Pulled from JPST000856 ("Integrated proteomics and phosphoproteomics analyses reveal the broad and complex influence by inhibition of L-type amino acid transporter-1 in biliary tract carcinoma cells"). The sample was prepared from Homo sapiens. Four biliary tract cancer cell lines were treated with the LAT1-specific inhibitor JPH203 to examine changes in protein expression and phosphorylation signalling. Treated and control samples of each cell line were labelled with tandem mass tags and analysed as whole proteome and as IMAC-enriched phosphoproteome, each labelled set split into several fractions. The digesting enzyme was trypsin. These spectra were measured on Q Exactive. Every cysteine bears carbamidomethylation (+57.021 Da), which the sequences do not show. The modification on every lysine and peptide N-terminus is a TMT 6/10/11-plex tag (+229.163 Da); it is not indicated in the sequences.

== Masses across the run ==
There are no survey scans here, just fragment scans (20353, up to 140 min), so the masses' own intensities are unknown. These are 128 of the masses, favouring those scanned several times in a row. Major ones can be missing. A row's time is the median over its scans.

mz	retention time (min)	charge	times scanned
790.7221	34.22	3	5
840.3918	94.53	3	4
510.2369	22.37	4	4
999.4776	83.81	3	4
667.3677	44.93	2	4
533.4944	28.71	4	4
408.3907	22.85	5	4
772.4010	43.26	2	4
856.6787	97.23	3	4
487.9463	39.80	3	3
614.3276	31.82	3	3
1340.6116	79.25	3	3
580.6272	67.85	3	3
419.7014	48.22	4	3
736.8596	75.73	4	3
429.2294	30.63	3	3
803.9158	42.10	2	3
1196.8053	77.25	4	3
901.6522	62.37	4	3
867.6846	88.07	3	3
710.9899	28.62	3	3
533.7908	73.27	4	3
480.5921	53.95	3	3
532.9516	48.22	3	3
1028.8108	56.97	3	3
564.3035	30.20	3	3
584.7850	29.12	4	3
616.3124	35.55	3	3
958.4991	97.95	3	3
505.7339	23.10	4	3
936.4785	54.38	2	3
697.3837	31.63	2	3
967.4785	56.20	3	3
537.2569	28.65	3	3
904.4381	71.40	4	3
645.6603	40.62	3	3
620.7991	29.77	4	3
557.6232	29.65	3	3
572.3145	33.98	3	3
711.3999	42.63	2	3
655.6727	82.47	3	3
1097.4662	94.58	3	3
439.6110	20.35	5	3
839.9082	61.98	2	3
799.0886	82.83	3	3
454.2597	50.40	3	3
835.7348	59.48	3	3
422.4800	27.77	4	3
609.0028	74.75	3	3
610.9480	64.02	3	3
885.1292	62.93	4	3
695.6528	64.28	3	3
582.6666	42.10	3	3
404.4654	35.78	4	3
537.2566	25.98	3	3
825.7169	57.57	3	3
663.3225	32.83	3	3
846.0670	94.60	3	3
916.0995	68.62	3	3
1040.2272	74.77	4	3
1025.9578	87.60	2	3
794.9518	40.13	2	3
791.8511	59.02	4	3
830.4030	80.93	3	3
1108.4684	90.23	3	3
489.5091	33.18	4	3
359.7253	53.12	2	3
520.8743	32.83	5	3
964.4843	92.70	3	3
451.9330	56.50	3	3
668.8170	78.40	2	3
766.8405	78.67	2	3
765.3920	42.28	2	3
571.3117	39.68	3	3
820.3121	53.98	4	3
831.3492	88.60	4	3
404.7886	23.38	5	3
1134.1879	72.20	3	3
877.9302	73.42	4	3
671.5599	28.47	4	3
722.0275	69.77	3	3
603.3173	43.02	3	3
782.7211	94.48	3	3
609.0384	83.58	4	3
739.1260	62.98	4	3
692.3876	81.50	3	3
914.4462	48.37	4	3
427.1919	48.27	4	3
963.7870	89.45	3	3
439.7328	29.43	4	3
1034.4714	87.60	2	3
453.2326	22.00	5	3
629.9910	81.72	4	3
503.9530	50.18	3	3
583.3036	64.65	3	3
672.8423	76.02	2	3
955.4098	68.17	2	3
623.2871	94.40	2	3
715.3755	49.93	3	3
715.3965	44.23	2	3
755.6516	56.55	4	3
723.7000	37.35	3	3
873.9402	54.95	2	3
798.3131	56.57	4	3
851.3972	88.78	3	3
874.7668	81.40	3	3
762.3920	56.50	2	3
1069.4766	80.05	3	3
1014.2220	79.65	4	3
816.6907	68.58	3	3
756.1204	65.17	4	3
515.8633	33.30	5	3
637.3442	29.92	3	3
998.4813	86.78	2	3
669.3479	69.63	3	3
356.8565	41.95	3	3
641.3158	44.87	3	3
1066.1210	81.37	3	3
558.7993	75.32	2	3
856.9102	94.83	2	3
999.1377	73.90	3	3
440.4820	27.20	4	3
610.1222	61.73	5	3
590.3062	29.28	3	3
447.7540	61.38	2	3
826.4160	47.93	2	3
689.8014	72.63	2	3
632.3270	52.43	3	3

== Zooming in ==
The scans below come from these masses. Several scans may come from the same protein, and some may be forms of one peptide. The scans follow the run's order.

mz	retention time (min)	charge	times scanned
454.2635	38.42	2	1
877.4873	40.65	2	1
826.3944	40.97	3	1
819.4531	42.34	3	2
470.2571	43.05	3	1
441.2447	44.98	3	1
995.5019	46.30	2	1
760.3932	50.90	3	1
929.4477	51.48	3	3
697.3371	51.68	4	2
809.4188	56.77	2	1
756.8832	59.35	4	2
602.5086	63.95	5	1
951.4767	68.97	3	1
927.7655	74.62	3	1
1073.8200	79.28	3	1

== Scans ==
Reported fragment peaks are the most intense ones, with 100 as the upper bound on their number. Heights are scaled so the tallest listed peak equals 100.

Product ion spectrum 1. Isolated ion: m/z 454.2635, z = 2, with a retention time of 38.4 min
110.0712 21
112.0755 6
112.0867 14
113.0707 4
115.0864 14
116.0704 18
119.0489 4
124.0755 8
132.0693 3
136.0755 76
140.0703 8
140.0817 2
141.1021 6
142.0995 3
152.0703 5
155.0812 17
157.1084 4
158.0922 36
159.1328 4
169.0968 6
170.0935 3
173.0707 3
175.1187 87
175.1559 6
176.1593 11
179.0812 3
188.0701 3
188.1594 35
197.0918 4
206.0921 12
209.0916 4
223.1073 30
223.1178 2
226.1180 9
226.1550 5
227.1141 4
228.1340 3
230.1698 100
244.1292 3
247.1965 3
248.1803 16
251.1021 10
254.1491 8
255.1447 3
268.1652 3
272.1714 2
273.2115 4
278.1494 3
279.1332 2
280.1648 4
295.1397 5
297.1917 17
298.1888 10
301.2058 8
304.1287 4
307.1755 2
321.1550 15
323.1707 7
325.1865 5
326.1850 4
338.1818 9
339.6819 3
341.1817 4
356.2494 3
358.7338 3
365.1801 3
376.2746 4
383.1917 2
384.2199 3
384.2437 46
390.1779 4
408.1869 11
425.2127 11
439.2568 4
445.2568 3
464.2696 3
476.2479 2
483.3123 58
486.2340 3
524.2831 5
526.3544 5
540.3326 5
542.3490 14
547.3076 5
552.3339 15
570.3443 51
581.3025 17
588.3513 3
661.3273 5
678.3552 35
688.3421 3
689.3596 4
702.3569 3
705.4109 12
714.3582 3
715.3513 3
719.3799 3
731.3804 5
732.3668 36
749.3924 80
Best candidate: unidentified

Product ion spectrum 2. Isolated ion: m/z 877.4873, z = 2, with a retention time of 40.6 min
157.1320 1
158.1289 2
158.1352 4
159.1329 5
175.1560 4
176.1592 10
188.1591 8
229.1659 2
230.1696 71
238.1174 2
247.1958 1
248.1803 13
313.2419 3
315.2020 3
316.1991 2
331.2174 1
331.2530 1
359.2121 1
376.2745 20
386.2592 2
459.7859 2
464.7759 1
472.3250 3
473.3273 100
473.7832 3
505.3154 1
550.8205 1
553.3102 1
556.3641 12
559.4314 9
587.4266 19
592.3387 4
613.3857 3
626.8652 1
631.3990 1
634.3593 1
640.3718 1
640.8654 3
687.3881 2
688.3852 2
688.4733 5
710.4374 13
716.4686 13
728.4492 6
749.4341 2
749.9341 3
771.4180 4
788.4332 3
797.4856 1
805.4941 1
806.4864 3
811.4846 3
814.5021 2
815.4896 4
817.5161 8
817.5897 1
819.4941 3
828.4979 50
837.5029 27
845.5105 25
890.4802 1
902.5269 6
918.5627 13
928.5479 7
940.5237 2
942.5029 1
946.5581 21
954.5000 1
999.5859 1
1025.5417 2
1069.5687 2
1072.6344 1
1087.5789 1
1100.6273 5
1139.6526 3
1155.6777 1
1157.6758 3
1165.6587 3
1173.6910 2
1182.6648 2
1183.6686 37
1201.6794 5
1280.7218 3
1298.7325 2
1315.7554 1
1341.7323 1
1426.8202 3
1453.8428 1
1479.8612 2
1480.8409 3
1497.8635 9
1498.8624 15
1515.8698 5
Best candidate: KEETPGT[Phospho]PK (near certain, 99%)
Peak annotations: cleaved tag (230.1696); y1 (376.2745); b4-H2O++ (464.7759); y2 (473.3273); b4++ (473.7832); b6++ (550.8205); y3-H3PO4 (556.3641); a1 (559.4314); b1 (587.4266); b7-H3PO4++ (592.3387); y4-H3PO4 (613.3857); b8-H3PO4++ (640.8654); a2 (688.4733); y5-H3PO4 (710.4374); b2 (716.4686); y6-H3PO4 (811.4846); a3 (817.5161); p-H3PO4++ (828.4979); b3 (845.5105); a4 (918.5627); b4-H2O (928.5479); y7-H3PO4 (940.5237); b4 (946.5581); y8-H3PO4 (1069.5687); a6 (1072.6344); b6 (1100.6273); b7-H3PO4 (1183.6686); b8-H3PO4 (1280.7218)

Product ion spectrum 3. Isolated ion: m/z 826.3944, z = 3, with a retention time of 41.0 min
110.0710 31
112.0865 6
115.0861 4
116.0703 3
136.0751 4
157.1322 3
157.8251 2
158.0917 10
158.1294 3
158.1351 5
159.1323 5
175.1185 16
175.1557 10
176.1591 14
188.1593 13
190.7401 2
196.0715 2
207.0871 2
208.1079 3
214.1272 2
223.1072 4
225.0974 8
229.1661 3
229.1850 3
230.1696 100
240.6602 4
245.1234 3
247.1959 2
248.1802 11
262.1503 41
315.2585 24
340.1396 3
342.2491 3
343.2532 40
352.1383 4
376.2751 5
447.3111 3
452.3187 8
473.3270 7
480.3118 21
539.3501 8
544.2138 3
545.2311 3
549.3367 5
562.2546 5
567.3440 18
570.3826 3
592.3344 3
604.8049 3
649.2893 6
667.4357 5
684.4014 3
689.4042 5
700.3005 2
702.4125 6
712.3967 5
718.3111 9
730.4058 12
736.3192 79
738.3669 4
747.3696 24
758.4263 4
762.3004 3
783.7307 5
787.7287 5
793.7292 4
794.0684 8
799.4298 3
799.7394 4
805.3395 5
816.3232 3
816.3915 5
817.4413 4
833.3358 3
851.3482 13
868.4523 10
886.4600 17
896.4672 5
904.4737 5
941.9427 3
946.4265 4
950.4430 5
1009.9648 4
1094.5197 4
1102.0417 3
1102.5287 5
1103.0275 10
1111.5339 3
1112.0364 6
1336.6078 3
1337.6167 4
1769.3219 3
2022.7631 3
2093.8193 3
Best candidate: LHSYSSPS[Phospho]TKN[Deamidated]SSGGGESR (very likely, 90%)
Peak annotations: imm(H) (110.0710); imm(R-NH3) (112.0865); imm(Y) (136.0751); y1-NH3 (158.0917); y1 (175.1185); int HS-H2O (207.0871); int HS (225.0974); cleaved tag (230.1696); b2++ (240.6602); y2-NH3 (245.1234); y2 (262.1503); a1 (315.2585); b1 (343.2532); a2 (452.3187); b2 (480.3118); a3 (539.3501); y6-NH3 (545.2311); b3-H2O (549.3367); y6 (562.2546); b3 (567.3440); y10++ (604.8049); y7 (649.2893); a4 (702.4125); b4-H2O (712.3967); y8-H2O (718.3111); b4 (730.4058); y8 (736.3192); y13-H3PO4++ (738.3669); p-H3PO4+++ (793.7292); p-H3PO4+++ iso1 (794.0684); b5-H2O (799.4298); b5 (817.4413); y9-H2O (833.3358); y9 (851.3482); b6-H2O (886.4600); b6 (904.4737); y17-H3PO4++ (950.4430)

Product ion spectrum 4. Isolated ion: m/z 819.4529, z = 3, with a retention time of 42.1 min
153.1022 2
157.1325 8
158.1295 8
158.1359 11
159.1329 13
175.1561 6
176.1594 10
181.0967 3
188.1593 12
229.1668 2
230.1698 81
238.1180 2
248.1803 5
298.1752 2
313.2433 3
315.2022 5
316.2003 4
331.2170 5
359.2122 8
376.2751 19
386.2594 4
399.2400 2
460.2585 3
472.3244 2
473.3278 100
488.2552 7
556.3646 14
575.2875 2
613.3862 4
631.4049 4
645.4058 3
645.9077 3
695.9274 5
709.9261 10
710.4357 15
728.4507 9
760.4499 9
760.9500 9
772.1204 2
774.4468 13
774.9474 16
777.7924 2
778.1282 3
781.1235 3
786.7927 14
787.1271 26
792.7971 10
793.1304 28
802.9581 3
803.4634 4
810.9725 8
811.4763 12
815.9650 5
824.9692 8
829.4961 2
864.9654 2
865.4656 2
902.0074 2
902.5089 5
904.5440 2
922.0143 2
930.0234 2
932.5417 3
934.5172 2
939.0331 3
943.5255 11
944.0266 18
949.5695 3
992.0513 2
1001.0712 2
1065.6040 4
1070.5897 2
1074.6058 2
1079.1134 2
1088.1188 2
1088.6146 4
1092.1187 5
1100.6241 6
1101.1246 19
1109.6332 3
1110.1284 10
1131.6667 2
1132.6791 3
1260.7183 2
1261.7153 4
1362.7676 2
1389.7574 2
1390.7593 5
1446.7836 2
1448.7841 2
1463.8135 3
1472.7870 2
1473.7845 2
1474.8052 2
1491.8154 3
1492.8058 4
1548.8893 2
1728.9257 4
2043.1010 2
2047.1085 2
Against scan 2, this peptide measures about 702.38 Da heavier. Shared peaks include scan 2's y1 and y2. Shifted by that mass, divided by the ion's charge: that scan's b4++ to 824.9692 (b8++ here), b6++ to 902.0074 (b10++ here).
Best candidate: EESKKEETPGT[Phospho]PK (likely, 70%); or EESKKEET[Phospho]PGTPK (long shot, 30%)
Peak annotations (best match): cleaved tag (230.1698); a1 (331.2170); b1 (359.2122); y1 (376.2751); a2 (460.2585); y2 (473.3278); b2 (488.2552); y3-H3PO4 (556.3646); b3 (575.2875); y4-H3PO4 (613.3862); b5++ (645.4058); b5++ iso1 (645.9077); b6++ (709.9261); y5-H3PO4 (710.4357); b7++ (774.4468); b7++ iso1 (774.9474); p-H3PO4+++ (786.7927); p-H3PO4+++ iso1 (787.1271); b8-H2O++ (815.9650); b8++ (824.9692); b10++ (902.0074); b10++ iso1 (902.5089); a4 (904.5440); b4 (932.5417); b11-H3PO4++ (943.5255); b11-H3PO4++ iso1 (944.0266); b12-H3PO4++ (992.0513)

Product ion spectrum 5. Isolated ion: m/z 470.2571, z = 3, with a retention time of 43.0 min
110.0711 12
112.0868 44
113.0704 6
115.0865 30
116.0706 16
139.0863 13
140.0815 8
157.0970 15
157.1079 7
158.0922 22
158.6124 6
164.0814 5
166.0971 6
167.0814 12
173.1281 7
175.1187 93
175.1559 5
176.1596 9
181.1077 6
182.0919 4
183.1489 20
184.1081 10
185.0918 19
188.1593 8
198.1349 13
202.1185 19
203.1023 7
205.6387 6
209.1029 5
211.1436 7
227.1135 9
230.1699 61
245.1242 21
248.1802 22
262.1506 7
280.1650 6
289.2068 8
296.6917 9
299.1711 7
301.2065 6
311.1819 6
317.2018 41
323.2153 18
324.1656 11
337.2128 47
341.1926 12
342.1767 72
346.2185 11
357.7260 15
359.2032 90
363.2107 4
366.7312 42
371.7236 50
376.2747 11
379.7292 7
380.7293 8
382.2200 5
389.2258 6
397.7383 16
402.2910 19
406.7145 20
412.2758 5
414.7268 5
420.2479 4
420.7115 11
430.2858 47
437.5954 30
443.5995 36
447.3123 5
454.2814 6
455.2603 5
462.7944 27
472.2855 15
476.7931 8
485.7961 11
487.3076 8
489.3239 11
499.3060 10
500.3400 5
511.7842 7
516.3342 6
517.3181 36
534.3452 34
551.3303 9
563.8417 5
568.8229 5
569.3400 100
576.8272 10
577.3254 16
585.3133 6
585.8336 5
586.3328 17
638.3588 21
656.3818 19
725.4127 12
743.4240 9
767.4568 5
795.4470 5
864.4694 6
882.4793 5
Best candidate: SLSRS[Phospho]PLPSR (near certain, 99%)
Peak annotations: imm(R-NH3) (112.0868); int PS-CO (157.0970); y1-H2O (157.1079); y1-NH3 (158.0922); int PS-H2O (167.0814); y1 (175.1187); int PL-CO (183.1489); int PS (185.0918); int PL (211.1436); cleaved tag (230.1699); y2-NH3 (245.1242); y2 (262.1506); a1 (289.2068); b1 (317.2018); b4++ (337.2128); y3-H2O (341.1926); y3-NH3 (342.1767); y3 (359.2032); b5-H3PO4++ (371.7236); y7-H3PO4++ (397.7383); a2 (402.2910); b2-H2O (412.2758); b6-H3PO4++ (420.2479); b5++ (420.7115); b2 (430.2858); p-H3PO4+++ (437.5954); y4-H2O (454.2814); y4-NH3 (455.2603); y4 (472.2855); b7-H3PO4++ (476.7931); a3 (489.3239); b3-H2O (499.3060); b3 (517.3181); y5-H2O (551.3303); y5 (569.3400); y6-H3PO4 (638.3588)

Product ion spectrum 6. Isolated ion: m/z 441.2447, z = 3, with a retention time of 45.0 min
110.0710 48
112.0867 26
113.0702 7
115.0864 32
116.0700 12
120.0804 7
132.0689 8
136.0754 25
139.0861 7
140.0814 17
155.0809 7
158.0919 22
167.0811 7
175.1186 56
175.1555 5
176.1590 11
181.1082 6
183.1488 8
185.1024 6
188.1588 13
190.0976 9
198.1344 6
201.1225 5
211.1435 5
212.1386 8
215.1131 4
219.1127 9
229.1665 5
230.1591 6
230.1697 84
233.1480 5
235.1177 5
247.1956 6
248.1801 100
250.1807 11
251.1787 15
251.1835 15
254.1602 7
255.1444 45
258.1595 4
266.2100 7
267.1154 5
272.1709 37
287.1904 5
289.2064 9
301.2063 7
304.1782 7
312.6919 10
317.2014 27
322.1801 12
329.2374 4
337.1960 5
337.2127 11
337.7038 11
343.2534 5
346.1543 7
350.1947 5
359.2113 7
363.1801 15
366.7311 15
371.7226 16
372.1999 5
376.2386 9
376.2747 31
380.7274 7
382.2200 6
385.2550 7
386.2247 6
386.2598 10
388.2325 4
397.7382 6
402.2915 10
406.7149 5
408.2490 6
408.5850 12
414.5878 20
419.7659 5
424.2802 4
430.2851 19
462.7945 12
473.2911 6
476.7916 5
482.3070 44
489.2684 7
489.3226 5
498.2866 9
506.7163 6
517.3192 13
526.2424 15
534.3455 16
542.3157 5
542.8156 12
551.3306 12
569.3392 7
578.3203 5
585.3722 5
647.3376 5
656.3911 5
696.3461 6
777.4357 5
Best candidate: SLSRS[Phospho]PLPR (near certain, 99%)
Peak annotations: imm(R-NH3) (112.0867); y1-NH3 (158.0919); y1 (175.1186); cleaved tag (230.1697); y2-H2O (254.1602); y2-NH3 (255.1444); y2 (272.1709); a1 (289.2064); b1 (317.2014); b4++ (337.2127); b5-H3PO4++ (371.7226); y3 (385.2550); y7-H3PO4++ (397.7382); a2 (402.2915); p-H3PO4+++ (408.5850); b2 (430.2851); b7-H3PO4++ (476.7916); y4 (482.3070); a3 (489.3226); b3 (517.3192); y5-H3PO4 (551.3306); b4-NH3 (656.3911)

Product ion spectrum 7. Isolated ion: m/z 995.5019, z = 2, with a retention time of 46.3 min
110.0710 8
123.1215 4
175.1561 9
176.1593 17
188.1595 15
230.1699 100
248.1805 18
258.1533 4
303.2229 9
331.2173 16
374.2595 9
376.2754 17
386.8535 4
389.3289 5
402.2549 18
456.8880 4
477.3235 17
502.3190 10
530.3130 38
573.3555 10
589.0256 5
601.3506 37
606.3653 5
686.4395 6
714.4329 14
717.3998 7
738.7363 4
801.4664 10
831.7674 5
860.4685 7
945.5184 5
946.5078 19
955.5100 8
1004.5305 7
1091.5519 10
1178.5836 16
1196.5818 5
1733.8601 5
Best candidate: TAQALSSGSGS[Phospho]QETK (likely, 75%); or TAQALSSGS[Phospho]GSQETK (long shot, 20%)
Peak annotations (best match): cleaved tag (230.1699); a1 (303.2229); b1 (331.2173); a2 (374.2595); y1 (376.2754); b2 (402.2549); y2 (477.3235); a3 (502.3190); b3 (530.3130); a4 (573.3555); b4 (601.3506); y3 (606.3653); a5 (686.4395); b5 (714.4329); y4-NH3 (717.3998); b6 (801.4664); y6-H3PO4 (860.4685); b8 (945.5184); p-H3PO4++ (946.5078); y9-H3PO4 (1091.5519); y10-H3PO4 (1178.5836)

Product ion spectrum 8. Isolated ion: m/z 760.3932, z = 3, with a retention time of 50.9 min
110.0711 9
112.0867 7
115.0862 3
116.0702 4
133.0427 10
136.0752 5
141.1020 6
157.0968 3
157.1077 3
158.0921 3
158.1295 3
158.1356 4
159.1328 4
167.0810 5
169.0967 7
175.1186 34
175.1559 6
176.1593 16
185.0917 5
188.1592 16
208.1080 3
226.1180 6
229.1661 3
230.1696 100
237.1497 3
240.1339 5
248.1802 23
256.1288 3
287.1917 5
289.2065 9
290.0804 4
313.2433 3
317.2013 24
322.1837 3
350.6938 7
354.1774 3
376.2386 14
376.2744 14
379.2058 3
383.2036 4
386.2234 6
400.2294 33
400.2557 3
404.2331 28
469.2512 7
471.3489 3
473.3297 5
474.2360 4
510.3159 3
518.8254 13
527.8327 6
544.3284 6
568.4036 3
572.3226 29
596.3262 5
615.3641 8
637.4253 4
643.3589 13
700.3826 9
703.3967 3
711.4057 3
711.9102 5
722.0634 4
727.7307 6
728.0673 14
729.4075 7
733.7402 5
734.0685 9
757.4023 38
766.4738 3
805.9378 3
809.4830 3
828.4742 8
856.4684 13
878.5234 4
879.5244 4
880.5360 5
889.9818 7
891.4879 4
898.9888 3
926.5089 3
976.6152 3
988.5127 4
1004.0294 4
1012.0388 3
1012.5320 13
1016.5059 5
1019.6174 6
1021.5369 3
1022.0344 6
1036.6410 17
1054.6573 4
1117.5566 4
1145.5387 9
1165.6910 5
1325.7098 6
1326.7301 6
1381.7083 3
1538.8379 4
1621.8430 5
Best candidate: SSPAAGGVCEPLKS[Phospho]PQR (near certain, 99%)
Peak annotations: imm(R-NH3) (112.0867); imm(C(cam)) (133.0427); y1-H2O (157.1077); y1-NH3 (158.0921); y1 (175.1186); cleaved tag (230.1696); int PAA (240.1339); int SPA (256.1288); a1 (289.2065); b1 (317.2013); int PAAGG (354.1774); a2 (376.2386); y3-NH3 (383.2036); b2-H2O (386.2234); y3 (400.2294); b2 (404.2331); y4-H3PO4 (469.2512); y7-H3PO4++ (518.8254); a4 (544.3284); int PLK (568.4036); b4 (572.3226); a5 (615.3641); b5 (643.3589); b6 (700.3826); p-H3PO4+++ (727.7307); p-H3PO4+++ iso1 (728.0673); a7 (729.4075); b7 (757.4023); a8 (828.4742); b8 (856.4684); b14-H3PO4++ (891.4879); b16-H3PO4++ (1004.0294); b9 (1016.5059); y7-H3PO4 (1036.6410); b10 (1145.5387); y8-H3PO4 (1165.6910); y9-H3PO4 (1325.7098); y12-H3PO4 (1538.8379)

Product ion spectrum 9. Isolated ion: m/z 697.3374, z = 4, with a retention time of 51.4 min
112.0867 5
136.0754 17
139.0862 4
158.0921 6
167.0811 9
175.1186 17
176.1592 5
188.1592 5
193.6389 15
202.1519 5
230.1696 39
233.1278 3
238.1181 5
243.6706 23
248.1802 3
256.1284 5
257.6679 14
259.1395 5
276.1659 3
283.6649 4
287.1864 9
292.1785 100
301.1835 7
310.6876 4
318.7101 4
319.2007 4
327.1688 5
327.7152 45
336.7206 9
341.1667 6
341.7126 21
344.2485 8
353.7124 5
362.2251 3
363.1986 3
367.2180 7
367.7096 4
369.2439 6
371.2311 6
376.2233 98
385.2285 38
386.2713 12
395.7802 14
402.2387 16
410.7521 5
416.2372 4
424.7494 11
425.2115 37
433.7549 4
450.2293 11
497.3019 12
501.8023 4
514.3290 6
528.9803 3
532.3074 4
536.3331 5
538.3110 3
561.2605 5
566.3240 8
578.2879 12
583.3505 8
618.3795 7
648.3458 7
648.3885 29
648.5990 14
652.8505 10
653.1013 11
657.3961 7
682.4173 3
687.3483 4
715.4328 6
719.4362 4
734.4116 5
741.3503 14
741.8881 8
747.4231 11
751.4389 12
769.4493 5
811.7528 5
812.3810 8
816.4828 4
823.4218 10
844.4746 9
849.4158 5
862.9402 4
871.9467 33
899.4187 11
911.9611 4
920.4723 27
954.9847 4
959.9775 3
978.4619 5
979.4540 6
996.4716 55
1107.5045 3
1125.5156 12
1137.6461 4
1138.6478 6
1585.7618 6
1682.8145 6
Best candidate: RQS[Phospho]VS[Phospho]PPYKEPSAYQSSTR (near certain, 99%)
Peak annotations: imm(R-NH3) (112.0867); imm(Y) (136.0754); y1-NH3 (158.0921); y1 (175.1186); b1++ (193.6389); cleaved tag (230.1696); int PSA-H2O (238.1181); int PSA (256.1284); b2++ (257.6679); y2-NH3 (259.1395); y2 (276.1659); b3-H3PO4++ (292.1785); b3++ (341.1667); b4-H3PO4++ (341.7126); y3 (363.1986); b1 (386.2713); b5-H3PO4++ (425.2115); y4 (450.2293); b2-NH3 (497.3019); b2 (514.3290); y5-NH3 (561.2605); y5 (578.2879); b3-H3PO4 (583.3505); int PYK (618.3795); b4-H3PO4 (682.4173); int PPYK (715.4328); y6 (741.3503); y11++ (741.8881); int PYKE (747.4231); y7 (812.3810); y12++ (823.4218); int PPYKE (844.4746); b5-H3PO4 (849.4158); y13-H2O++ (862.9402); y13++ (871.9467); y8 (899.4187); y14-NH3++ (911.9611); y14++ (920.4723); y15-H3PO4++ (954.9847); y9-H2O (978.4619); y9-NH3 (979.4540); y9 (996.4716); y10-H2O (1107.5045); y10 (1125.5156)

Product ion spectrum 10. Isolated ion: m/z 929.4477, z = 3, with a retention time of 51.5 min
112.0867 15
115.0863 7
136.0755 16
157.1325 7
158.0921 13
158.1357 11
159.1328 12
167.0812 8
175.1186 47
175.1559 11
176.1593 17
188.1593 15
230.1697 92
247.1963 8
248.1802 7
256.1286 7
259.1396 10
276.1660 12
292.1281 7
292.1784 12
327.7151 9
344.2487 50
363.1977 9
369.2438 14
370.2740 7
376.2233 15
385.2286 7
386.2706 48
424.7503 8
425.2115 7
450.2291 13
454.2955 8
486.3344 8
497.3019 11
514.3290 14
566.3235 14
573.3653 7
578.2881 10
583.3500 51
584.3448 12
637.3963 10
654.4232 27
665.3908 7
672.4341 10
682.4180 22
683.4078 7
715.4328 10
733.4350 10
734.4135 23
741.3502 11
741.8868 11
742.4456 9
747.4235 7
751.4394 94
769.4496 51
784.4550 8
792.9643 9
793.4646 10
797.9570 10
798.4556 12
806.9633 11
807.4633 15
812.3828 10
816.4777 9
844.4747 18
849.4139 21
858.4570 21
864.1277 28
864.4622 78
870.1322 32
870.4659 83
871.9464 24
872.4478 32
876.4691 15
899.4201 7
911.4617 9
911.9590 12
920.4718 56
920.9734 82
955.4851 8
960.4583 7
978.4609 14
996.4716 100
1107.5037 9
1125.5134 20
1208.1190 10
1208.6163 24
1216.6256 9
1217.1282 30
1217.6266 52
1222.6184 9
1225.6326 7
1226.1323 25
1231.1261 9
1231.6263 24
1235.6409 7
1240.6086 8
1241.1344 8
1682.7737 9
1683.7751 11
The same neutral mass as scan 9, in a different charge state and at about the same time. Recurring here: that scan's y6, y7, y8, y9, y10, y11++, y13++ and y14++.
Best candidate: RQS[Phospho]VS[Phospho]PPYKEPSAYQSSTR (very likely, 90%); or RQS[Phospho]VSPPY[Phospho]KEPSAYQSSTR (long shot, 5%)
Peak annotations (best match): imm(R-NH3) (112.0867); imm(Y) (136.0755); y1-NH3 (158.0921); y1 (175.1186); cleaved tag (230.1697); int PSA (256.1286); y2-NH3 (259.1396); y2 (276.1660); b3-H3PO4++ (292.1784); y3 (363.1977); b1 (386.2706); b5-H3PO4++ (425.2115); y4 (450.2291); a2 (486.3344); b2-NH3 (497.3019); b2 (514.3290); y5 (578.2881); b3-H3PO4 (583.3500); b4-H3PO4 (682.4180); int PPYK (715.4328); y6 (741.3502); y11++ (741.8868); int PYKE (747.4235); y7 (812.3828); int PPYKE (844.4747); b5-H3PO4 (849.4139); y13++ (871.9464); y13++ iso1 (872.4478); y8 (899.4201); y14-H2O++ (911.4617); y14-NH3++ (911.9590); y14++ (920.4718); y14++ iso1 (920.9734); y9-H2O (978.4609); y9 (996.4716); y10-H2O (1107.5037); y10 (1125.5134)

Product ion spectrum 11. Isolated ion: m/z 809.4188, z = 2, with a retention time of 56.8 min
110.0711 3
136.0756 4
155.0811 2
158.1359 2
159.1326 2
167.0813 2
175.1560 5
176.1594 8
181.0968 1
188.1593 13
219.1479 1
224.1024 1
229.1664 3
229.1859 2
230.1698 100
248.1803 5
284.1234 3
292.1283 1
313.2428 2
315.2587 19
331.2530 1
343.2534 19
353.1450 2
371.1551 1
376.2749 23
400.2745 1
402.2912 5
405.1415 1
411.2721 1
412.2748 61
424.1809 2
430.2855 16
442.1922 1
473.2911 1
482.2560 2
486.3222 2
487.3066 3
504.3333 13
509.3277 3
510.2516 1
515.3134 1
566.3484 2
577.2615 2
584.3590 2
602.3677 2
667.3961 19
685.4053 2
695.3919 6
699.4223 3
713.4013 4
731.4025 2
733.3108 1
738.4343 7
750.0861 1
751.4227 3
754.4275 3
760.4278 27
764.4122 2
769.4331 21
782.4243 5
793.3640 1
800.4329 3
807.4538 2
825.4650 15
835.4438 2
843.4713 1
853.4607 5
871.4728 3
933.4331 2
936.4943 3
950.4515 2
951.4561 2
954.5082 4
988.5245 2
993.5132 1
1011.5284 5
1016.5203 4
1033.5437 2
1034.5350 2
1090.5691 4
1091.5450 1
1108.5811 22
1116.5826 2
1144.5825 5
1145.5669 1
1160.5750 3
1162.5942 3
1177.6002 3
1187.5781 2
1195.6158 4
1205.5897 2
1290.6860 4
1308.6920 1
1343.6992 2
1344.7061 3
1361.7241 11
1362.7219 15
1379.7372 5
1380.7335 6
Best candidate: LS[Phospho]PGESAYQK (near certain, 99%)
Peak annotations: imm(Y) (136.0756); int PG (155.0811); cleaved tag (230.1698); int PGE (284.1234); int YQ (292.1283); a1 (315.2587); b1 (343.2534); int PGES (371.1551); y1 (376.2749); b2-H3PO4 (412.2748); int PGESA (442.1922); a2 (482.2560); y2-H2O (486.3222); y2-NH3 (487.3066); y2 (504.3333); b3-H3PO4 (509.3277); b2 (510.2516); b4-H3PO4 (566.3484); y3 (667.3961); b5-H3PO4 (695.3919); y4 (738.4343); p-H3PO4++ (760.4278); b6-H3PO4 (782.4243); b5 (793.3640); y5-H2O (807.4538); y5 (825.4650); b7-H3PO4 (853.4607); b7-H2O (933.4331); y6-H2O (936.4943); y6 (954.5082); y7-H2O (993.5132); y7 (1011.5284); b8-H3PO4 (1016.5203); y8-H2O (1090.5691); y8-NH3 (1091.5450); y8 (1108.5811); b9-H3PO4 (1144.5825); y9-H3PO4 (1177.6002)

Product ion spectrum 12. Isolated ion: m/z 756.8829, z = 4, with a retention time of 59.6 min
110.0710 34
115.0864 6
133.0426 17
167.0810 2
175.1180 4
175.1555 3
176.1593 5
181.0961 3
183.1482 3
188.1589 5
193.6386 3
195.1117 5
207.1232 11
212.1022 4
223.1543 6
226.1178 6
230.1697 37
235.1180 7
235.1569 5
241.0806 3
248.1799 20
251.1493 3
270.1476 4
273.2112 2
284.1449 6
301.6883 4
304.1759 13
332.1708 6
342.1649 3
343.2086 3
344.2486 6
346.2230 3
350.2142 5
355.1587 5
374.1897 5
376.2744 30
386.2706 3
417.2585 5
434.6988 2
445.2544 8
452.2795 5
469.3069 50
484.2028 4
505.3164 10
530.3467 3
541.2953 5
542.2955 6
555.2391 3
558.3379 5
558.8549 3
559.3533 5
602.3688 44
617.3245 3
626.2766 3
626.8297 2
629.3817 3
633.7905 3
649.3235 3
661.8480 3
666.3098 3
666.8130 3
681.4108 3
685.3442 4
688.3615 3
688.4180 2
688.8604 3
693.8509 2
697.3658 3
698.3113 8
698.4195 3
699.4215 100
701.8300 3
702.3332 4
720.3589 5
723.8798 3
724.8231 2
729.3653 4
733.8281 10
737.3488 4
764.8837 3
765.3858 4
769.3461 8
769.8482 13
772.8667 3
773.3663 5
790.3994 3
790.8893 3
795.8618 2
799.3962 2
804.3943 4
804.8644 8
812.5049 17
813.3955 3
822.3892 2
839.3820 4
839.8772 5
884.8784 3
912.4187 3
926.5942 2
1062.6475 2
Best candidate: RT[Phospho]PTM[Oxidation]PQEEAAACPPHILPPEK (near certain, 99%)
Peak annotations: imm(H) (110.0710); imm(C(cam)) (133.0426); b1++ (193.6386); int PP (195.1117); int PH-CO (207.1232); int HI-CO (223.1543); int PQ (226.1178); cleaved tag (230.1697); int PH (235.1180); b2-H3PO4++ (235.1569); int HI (251.1493); b2++ (284.1449); y3++ (301.6883); int PPH (332.1708); y4++ (350.2142); int PQE (355.1587); b4-H2O++ (374.1897); y1 (376.2744); b1 (386.2706); int PPHI (445.2544); b2-H3PO4 (469.3069); int PQEE (484.2028); y2 (505.3164); int PQEEA (555.2391); int PPHIL (558.3379); y3 (602.3688); int PQEEAA (626.2766); b8++ (633.7905); b9-H3PO4++ (649.3235); y4-H2O (681.4108); b9++ (698.3113); y4 (699.4215); b11-H3PO4++ (720.3589); b10-H2O++ (724.8231); b10++ (733.8281); b4 (765.3858); b11++ (769.3461); b11++ iso1 (769.8482); b12-H2O++ (795.8618); b12++ (804.8644); y5 (812.5049); b13++ (884.8784); b5 (912.4187); y7 (1062.6475)

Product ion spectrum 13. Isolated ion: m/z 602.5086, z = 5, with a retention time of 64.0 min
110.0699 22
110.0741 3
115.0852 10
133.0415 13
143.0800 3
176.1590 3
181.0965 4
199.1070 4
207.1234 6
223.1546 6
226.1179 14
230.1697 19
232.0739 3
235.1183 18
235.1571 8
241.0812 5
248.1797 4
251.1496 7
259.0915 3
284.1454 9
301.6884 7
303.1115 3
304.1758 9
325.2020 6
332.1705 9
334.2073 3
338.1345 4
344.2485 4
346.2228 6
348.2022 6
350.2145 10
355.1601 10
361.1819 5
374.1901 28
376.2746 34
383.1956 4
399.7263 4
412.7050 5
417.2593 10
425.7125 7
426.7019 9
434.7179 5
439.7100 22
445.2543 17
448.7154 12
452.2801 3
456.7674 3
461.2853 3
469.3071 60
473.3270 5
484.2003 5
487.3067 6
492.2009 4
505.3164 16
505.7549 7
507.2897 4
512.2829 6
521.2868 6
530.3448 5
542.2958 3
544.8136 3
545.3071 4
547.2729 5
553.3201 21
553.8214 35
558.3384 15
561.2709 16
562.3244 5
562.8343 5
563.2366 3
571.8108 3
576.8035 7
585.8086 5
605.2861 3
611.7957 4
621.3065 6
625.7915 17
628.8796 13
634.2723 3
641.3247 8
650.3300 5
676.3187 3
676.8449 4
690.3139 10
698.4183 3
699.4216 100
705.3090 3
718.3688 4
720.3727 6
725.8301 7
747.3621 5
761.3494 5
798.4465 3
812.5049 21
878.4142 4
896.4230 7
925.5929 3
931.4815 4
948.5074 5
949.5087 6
Compared with scan 12, the neutral mass is about 16.00 Da lighter. Shared peaks include that scan's b2++, y1, y2, y3++, y4, y4++ and y5. Moved by the same mass, divided by the ion's charge: scan 12's b5 to 896.4230, b8++ to 625.7915, b9++ to 690.3139, b10++ to 725.8301, b11++ to 761.3494.
Best candidate: RT[Phospho]PTMPQEEAAACPPHILPPEK (near certain, 99%)
Peak annotations: imm(H) (110.0699); int AA-CO (115.0852); imm(C(cam)) (133.0415); int AA (143.0800); int PT-H2O (181.0965); int PT (199.1070); int PH-CO (207.1234); int HI-CO (223.1546); int PQ (226.1179); cleaved tag (230.1697); int AC (232.0739); int PH (235.1183); b2-H3PO4++ (235.1571); int EE-H2O (241.0812); int HI (251.1496); int EE (259.0915); b2++ (284.1454); y3++ (301.6884); int AAC (303.1115); int PPH (332.1705); b4-H3PO4++ (334.2073); int PHI (348.2022); y4++ (350.2145); int PQE (355.1601); b4-H2O++ (374.1901); y1 (376.2746); b4++ (383.1956); b5-H3PO4++ (399.7263); b5-H2O++ (439.7100); int PPHI (445.2543); b5++ (448.7154); int PHIL (461.2853); b2-H3PO4 (469.3071); int PQEE (484.2003); y2-H2O (487.3067); int CPPH (492.2009); y2 (505.3164); b7-H3PO4++ (512.2829); int PPHIL (558.3384); b7++ (561.2709); b8-H3PO4++ (576.8035); b8++ (625.7915); y9++ (628.8796); b9-H3PO4++ (641.3247); b10-H3PO4++ (676.8449); b9++ (690.3139); y4 (699.4216); b10++ (725.8301); b11++ (761.3494); b5-H3PO4 (798.4465); y5 (812.5049); b21+++ (878.4142); b5 (896.4230); y6 (925.5929)

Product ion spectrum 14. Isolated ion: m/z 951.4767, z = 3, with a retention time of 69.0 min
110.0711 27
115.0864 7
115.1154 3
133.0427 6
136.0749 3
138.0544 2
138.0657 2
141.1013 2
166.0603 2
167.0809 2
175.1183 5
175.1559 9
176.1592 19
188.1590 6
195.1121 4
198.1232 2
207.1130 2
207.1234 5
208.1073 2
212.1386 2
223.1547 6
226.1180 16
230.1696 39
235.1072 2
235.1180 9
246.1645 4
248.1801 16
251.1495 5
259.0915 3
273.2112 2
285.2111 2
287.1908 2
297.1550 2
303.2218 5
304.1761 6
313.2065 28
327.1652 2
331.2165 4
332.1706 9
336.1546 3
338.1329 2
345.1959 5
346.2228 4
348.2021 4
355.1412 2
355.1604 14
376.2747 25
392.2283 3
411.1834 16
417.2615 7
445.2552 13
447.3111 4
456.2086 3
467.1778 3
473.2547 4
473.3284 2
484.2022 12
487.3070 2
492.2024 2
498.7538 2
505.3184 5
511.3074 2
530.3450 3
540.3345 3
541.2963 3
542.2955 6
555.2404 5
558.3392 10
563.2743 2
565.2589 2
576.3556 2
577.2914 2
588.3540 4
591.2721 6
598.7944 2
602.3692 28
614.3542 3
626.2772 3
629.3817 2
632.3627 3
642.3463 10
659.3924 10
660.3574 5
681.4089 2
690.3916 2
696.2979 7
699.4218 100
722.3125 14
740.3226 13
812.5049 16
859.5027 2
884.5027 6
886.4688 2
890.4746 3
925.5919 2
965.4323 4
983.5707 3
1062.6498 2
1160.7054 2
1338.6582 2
Against scan 13, this peptide measures about 156.10 Da lighter. Shared peaks include scan 13's y1, y2, y4, y5 and y6. Shifted by that mass: scan 13's b5 to 740.3226 (b4 here).
Best candidate: T[Phospho]PTMPQEEAAACPPHILPPEK (near certain, 99%)
Peak annotations: imm(H) (110.0711); imm(C(cam)) (133.0427); cleaved tag (230.1696); int PPH (332.1706); int PHI (348.2021); int CPP (355.1412); int PQE (355.1604); y1 (376.2747); b1 (411.1834); int PPHI (445.2552); int PQEE (484.2022); y2-H2O (487.3070); int CPPH (492.2024); y2 (505.3184); b3-H3PO4 (511.3074); int PQEEA (555.2404); int PPHIL (558.3392); b3-H2O (591.2721); y3 (602.3692); int PQEEAA (626.2772); b4-H3PO4 (642.3463); y4-H2O (681.4089); y4 (699.4218); b4-H2O (722.3125); b4 (740.3226); y5 (812.5049); y6 (925.5919); b6 (965.4323); y7 (1062.6498); b11-H3PO4 (1338.6582)

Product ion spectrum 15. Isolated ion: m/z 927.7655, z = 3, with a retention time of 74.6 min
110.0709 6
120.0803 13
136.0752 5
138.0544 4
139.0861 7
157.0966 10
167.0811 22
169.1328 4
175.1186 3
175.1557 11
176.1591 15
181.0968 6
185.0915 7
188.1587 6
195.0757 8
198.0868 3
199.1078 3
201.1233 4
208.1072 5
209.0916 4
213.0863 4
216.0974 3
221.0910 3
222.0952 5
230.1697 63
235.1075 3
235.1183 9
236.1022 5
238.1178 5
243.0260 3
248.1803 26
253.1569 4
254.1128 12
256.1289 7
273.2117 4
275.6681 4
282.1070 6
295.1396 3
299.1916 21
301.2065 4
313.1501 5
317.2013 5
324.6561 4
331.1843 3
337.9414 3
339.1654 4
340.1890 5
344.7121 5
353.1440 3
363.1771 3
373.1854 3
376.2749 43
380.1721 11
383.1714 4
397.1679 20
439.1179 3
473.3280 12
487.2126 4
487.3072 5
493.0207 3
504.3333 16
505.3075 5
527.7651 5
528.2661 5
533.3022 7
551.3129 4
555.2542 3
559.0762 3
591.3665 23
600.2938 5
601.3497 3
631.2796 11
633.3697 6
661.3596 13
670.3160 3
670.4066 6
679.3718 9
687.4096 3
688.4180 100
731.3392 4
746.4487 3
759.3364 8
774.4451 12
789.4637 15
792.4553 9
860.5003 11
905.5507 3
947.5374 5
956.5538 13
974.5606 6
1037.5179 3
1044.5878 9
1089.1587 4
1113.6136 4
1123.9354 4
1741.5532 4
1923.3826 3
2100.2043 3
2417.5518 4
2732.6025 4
Best candidate: S[Phospho]PHQLLS[Phospho]PSSFS[Phospho]PSATPSQK (toss-up, 50%); or S[Phospho]PHQLLSPS[Phospho]SFS[Phospho]PSATPSQK (long shot, 10%); or SPHQLLS[Phospho]PS[Phospho]SFS[Phospho]PSATPSQK (long shot, 10%); or SPHQLLS[Phospho]PSS[Phospho]FS[Phospho]PSATPSQK (long shot, 10%)
Peak annotations (best match): imm(H) (110.0709); imm(F) (120.0803); int PS-CO (157.0966); int PS-H2O (167.0811); int TP-H2O (181.0968); int PS (185.0915); int SQ-H2O (198.0868); int TP (199.1078); int SQ (216.0974); cleaved tag (230.1697); int SF (235.1075); int PH (235.1183); int PSA-H2O (238.1178); int PSA (256.1289); int PSQ-H2O (295.1396); int PSQ (313.1501); b4-H3PO4++ (331.1843); y4++ (344.7121); int PHQ (363.1771); y1 (376.2749); b4++ (380.1721); b1 (397.1679); y2-NH3 (487.3072); y2 (504.3333); b7-H3PO4++ (527.7651); b7-H3PO4++ iso1 (528.2661); b3-H3PO4 (533.3022); y3 (591.3665); b3 (631.2796); b4-H3PO4 (661.3596); y4-H2O (670.4066); y4 (688.4180); a4 (731.3392); b4 (759.3364); b5-H3PO4 (774.4451); y5 (789.4637); y6 (860.5003); y7 (947.5374); y8 (1044.5878); y9-H3PO4 (1113.6136)

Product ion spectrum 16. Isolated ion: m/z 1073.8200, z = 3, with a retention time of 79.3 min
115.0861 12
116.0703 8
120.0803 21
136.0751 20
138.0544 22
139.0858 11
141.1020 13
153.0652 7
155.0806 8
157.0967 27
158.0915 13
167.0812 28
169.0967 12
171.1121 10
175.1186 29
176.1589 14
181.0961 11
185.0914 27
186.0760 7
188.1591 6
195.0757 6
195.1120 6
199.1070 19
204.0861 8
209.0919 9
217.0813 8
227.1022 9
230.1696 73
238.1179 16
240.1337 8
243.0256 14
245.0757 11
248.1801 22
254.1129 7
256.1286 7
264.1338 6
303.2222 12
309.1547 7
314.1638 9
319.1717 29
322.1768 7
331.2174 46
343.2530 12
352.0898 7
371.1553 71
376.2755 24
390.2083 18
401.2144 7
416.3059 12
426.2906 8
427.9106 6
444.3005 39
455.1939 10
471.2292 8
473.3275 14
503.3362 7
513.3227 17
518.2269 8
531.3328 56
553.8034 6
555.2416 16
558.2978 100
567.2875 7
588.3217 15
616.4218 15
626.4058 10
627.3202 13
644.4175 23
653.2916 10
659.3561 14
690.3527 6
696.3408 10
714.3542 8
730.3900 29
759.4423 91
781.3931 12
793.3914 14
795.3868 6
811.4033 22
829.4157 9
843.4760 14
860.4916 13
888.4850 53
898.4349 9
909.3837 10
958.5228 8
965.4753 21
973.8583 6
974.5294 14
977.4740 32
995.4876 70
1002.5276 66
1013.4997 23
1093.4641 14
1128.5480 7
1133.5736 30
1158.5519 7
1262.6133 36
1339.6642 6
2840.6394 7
Best candidate: TISIDENMEPSPTGDFYPSPSS[Phospho]PAAGSR (near certain, 98%)
Peak annotations: imm(F) (120.0803); imm(Y) (136.0751); int PA-CO (141.1020); int PS-CO (157.0967); y1-NH3 (158.0915); int PS-H2O (167.0812); int PA (169.0967); int PT-CO (171.1121); y1 (175.1186); int PT-H2O (181.0961); int PS (185.0914); int PT (199.1070); int EP-H2O (209.0919); int DE-CO (217.0813); int EP (227.1022); cleaved tag (230.1696); int PTG-H2O (238.1179); int PAA (240.1337); int DE (245.0757); int PTG (256.1286); a1 (303.2222); y7-H3PO4++ (314.1638); y3 (319.1717); b1 (331.2174); int PSS[Phospho] (352.0898); int PTGD (371.1553); y4 (390.2083); a2 (416.3059); b2-H2O (426.2906); b2 (444.3005); y9++ (455.1939); a3 (503.3362); b3-H2O (513.3227); int PTGDF (518.2269); b3 (531.3328); int PSPTGD (555.2416); y6 (558.2978); a4 (616.4218); b4-H2O (626.4058); y7-H3PO4 (627.3202); b4 (644.4175); y8-H3PO4 (714.3542); b5 (759.4423); y9-H3PO4 (811.4033); a6 (860.4916); b6 (888.4850); y10-H3PO4 (898.4349); y9 (909.3837); a7 (974.5294); y11-H3PO4 (995.4876); b7 (1002.5276); y11 (1093.4641); b8 (1133.5736); y12-H3PO4 (1158.5519); b9 (1262.6133)

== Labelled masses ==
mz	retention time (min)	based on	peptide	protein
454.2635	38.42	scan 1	unknown	-
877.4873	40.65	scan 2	KEETPGT[Phospho]PK	SEC62
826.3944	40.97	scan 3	LHSYSSPS[Phospho]TKN[Deamidated]SSGGGESR	RBM15
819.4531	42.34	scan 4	EESKKEETPGT[Phospho]PK (site uncertain)	SEC62
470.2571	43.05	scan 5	SLSRS[Phospho]PLPSR	CDK12
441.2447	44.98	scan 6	SLSRS[Phospho]PLPR	a variant or close relative of CDK12
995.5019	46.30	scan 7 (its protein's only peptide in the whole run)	TAQALSSGSGS[Phospho]QETK (site uncertain)	OXSR1 (rests on one peptide)
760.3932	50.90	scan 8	SSPAAGGVCEPLKS[Phospho]PQR	TRPS1
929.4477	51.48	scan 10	RQS[Phospho]VS[Phospho]PPYKEPSAYQSSTR (site uncertain)	CDK12
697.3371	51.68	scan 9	RQS[Phospho]VS[Phospho]PPYKEPSAYQSSTR	CDK12
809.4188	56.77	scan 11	LS[Phospho]PGESAYQK	PPP1R18
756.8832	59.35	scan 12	RT[Phospho]PTM[Oxidation]PQEEAAACPPHILPPEK	CDK12
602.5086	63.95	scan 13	RT[Phospho]PTMPQEEAAACPPHILPPEK	CDK12
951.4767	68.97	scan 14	T[Phospho]PTMPQEEAAACPPHILPPEK	CDK12
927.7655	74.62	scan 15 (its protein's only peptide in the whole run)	S[Phospho]PHQLLS[Phospho]PSSFS[Phospho]PSATPSQK (uncertain)	POLA2, if the peptide is right (rests on one peptide)
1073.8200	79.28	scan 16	TISIDENMEPSPTGDFYPSPSS[Phospho]PAAGSR	NFIB

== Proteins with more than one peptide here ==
- Scans 2 and 4: 2 peptides of Translocation protein SEC62 (SEC62, Q99442). These scans cover residues 148-160 of its 399 residues.
- Scans 5, 6, 9, 10, 12, 13 and 14: 5 peptides of Cyclin-dependent kinase 12 (CDK12, Q9NYV4) or of its close relatives.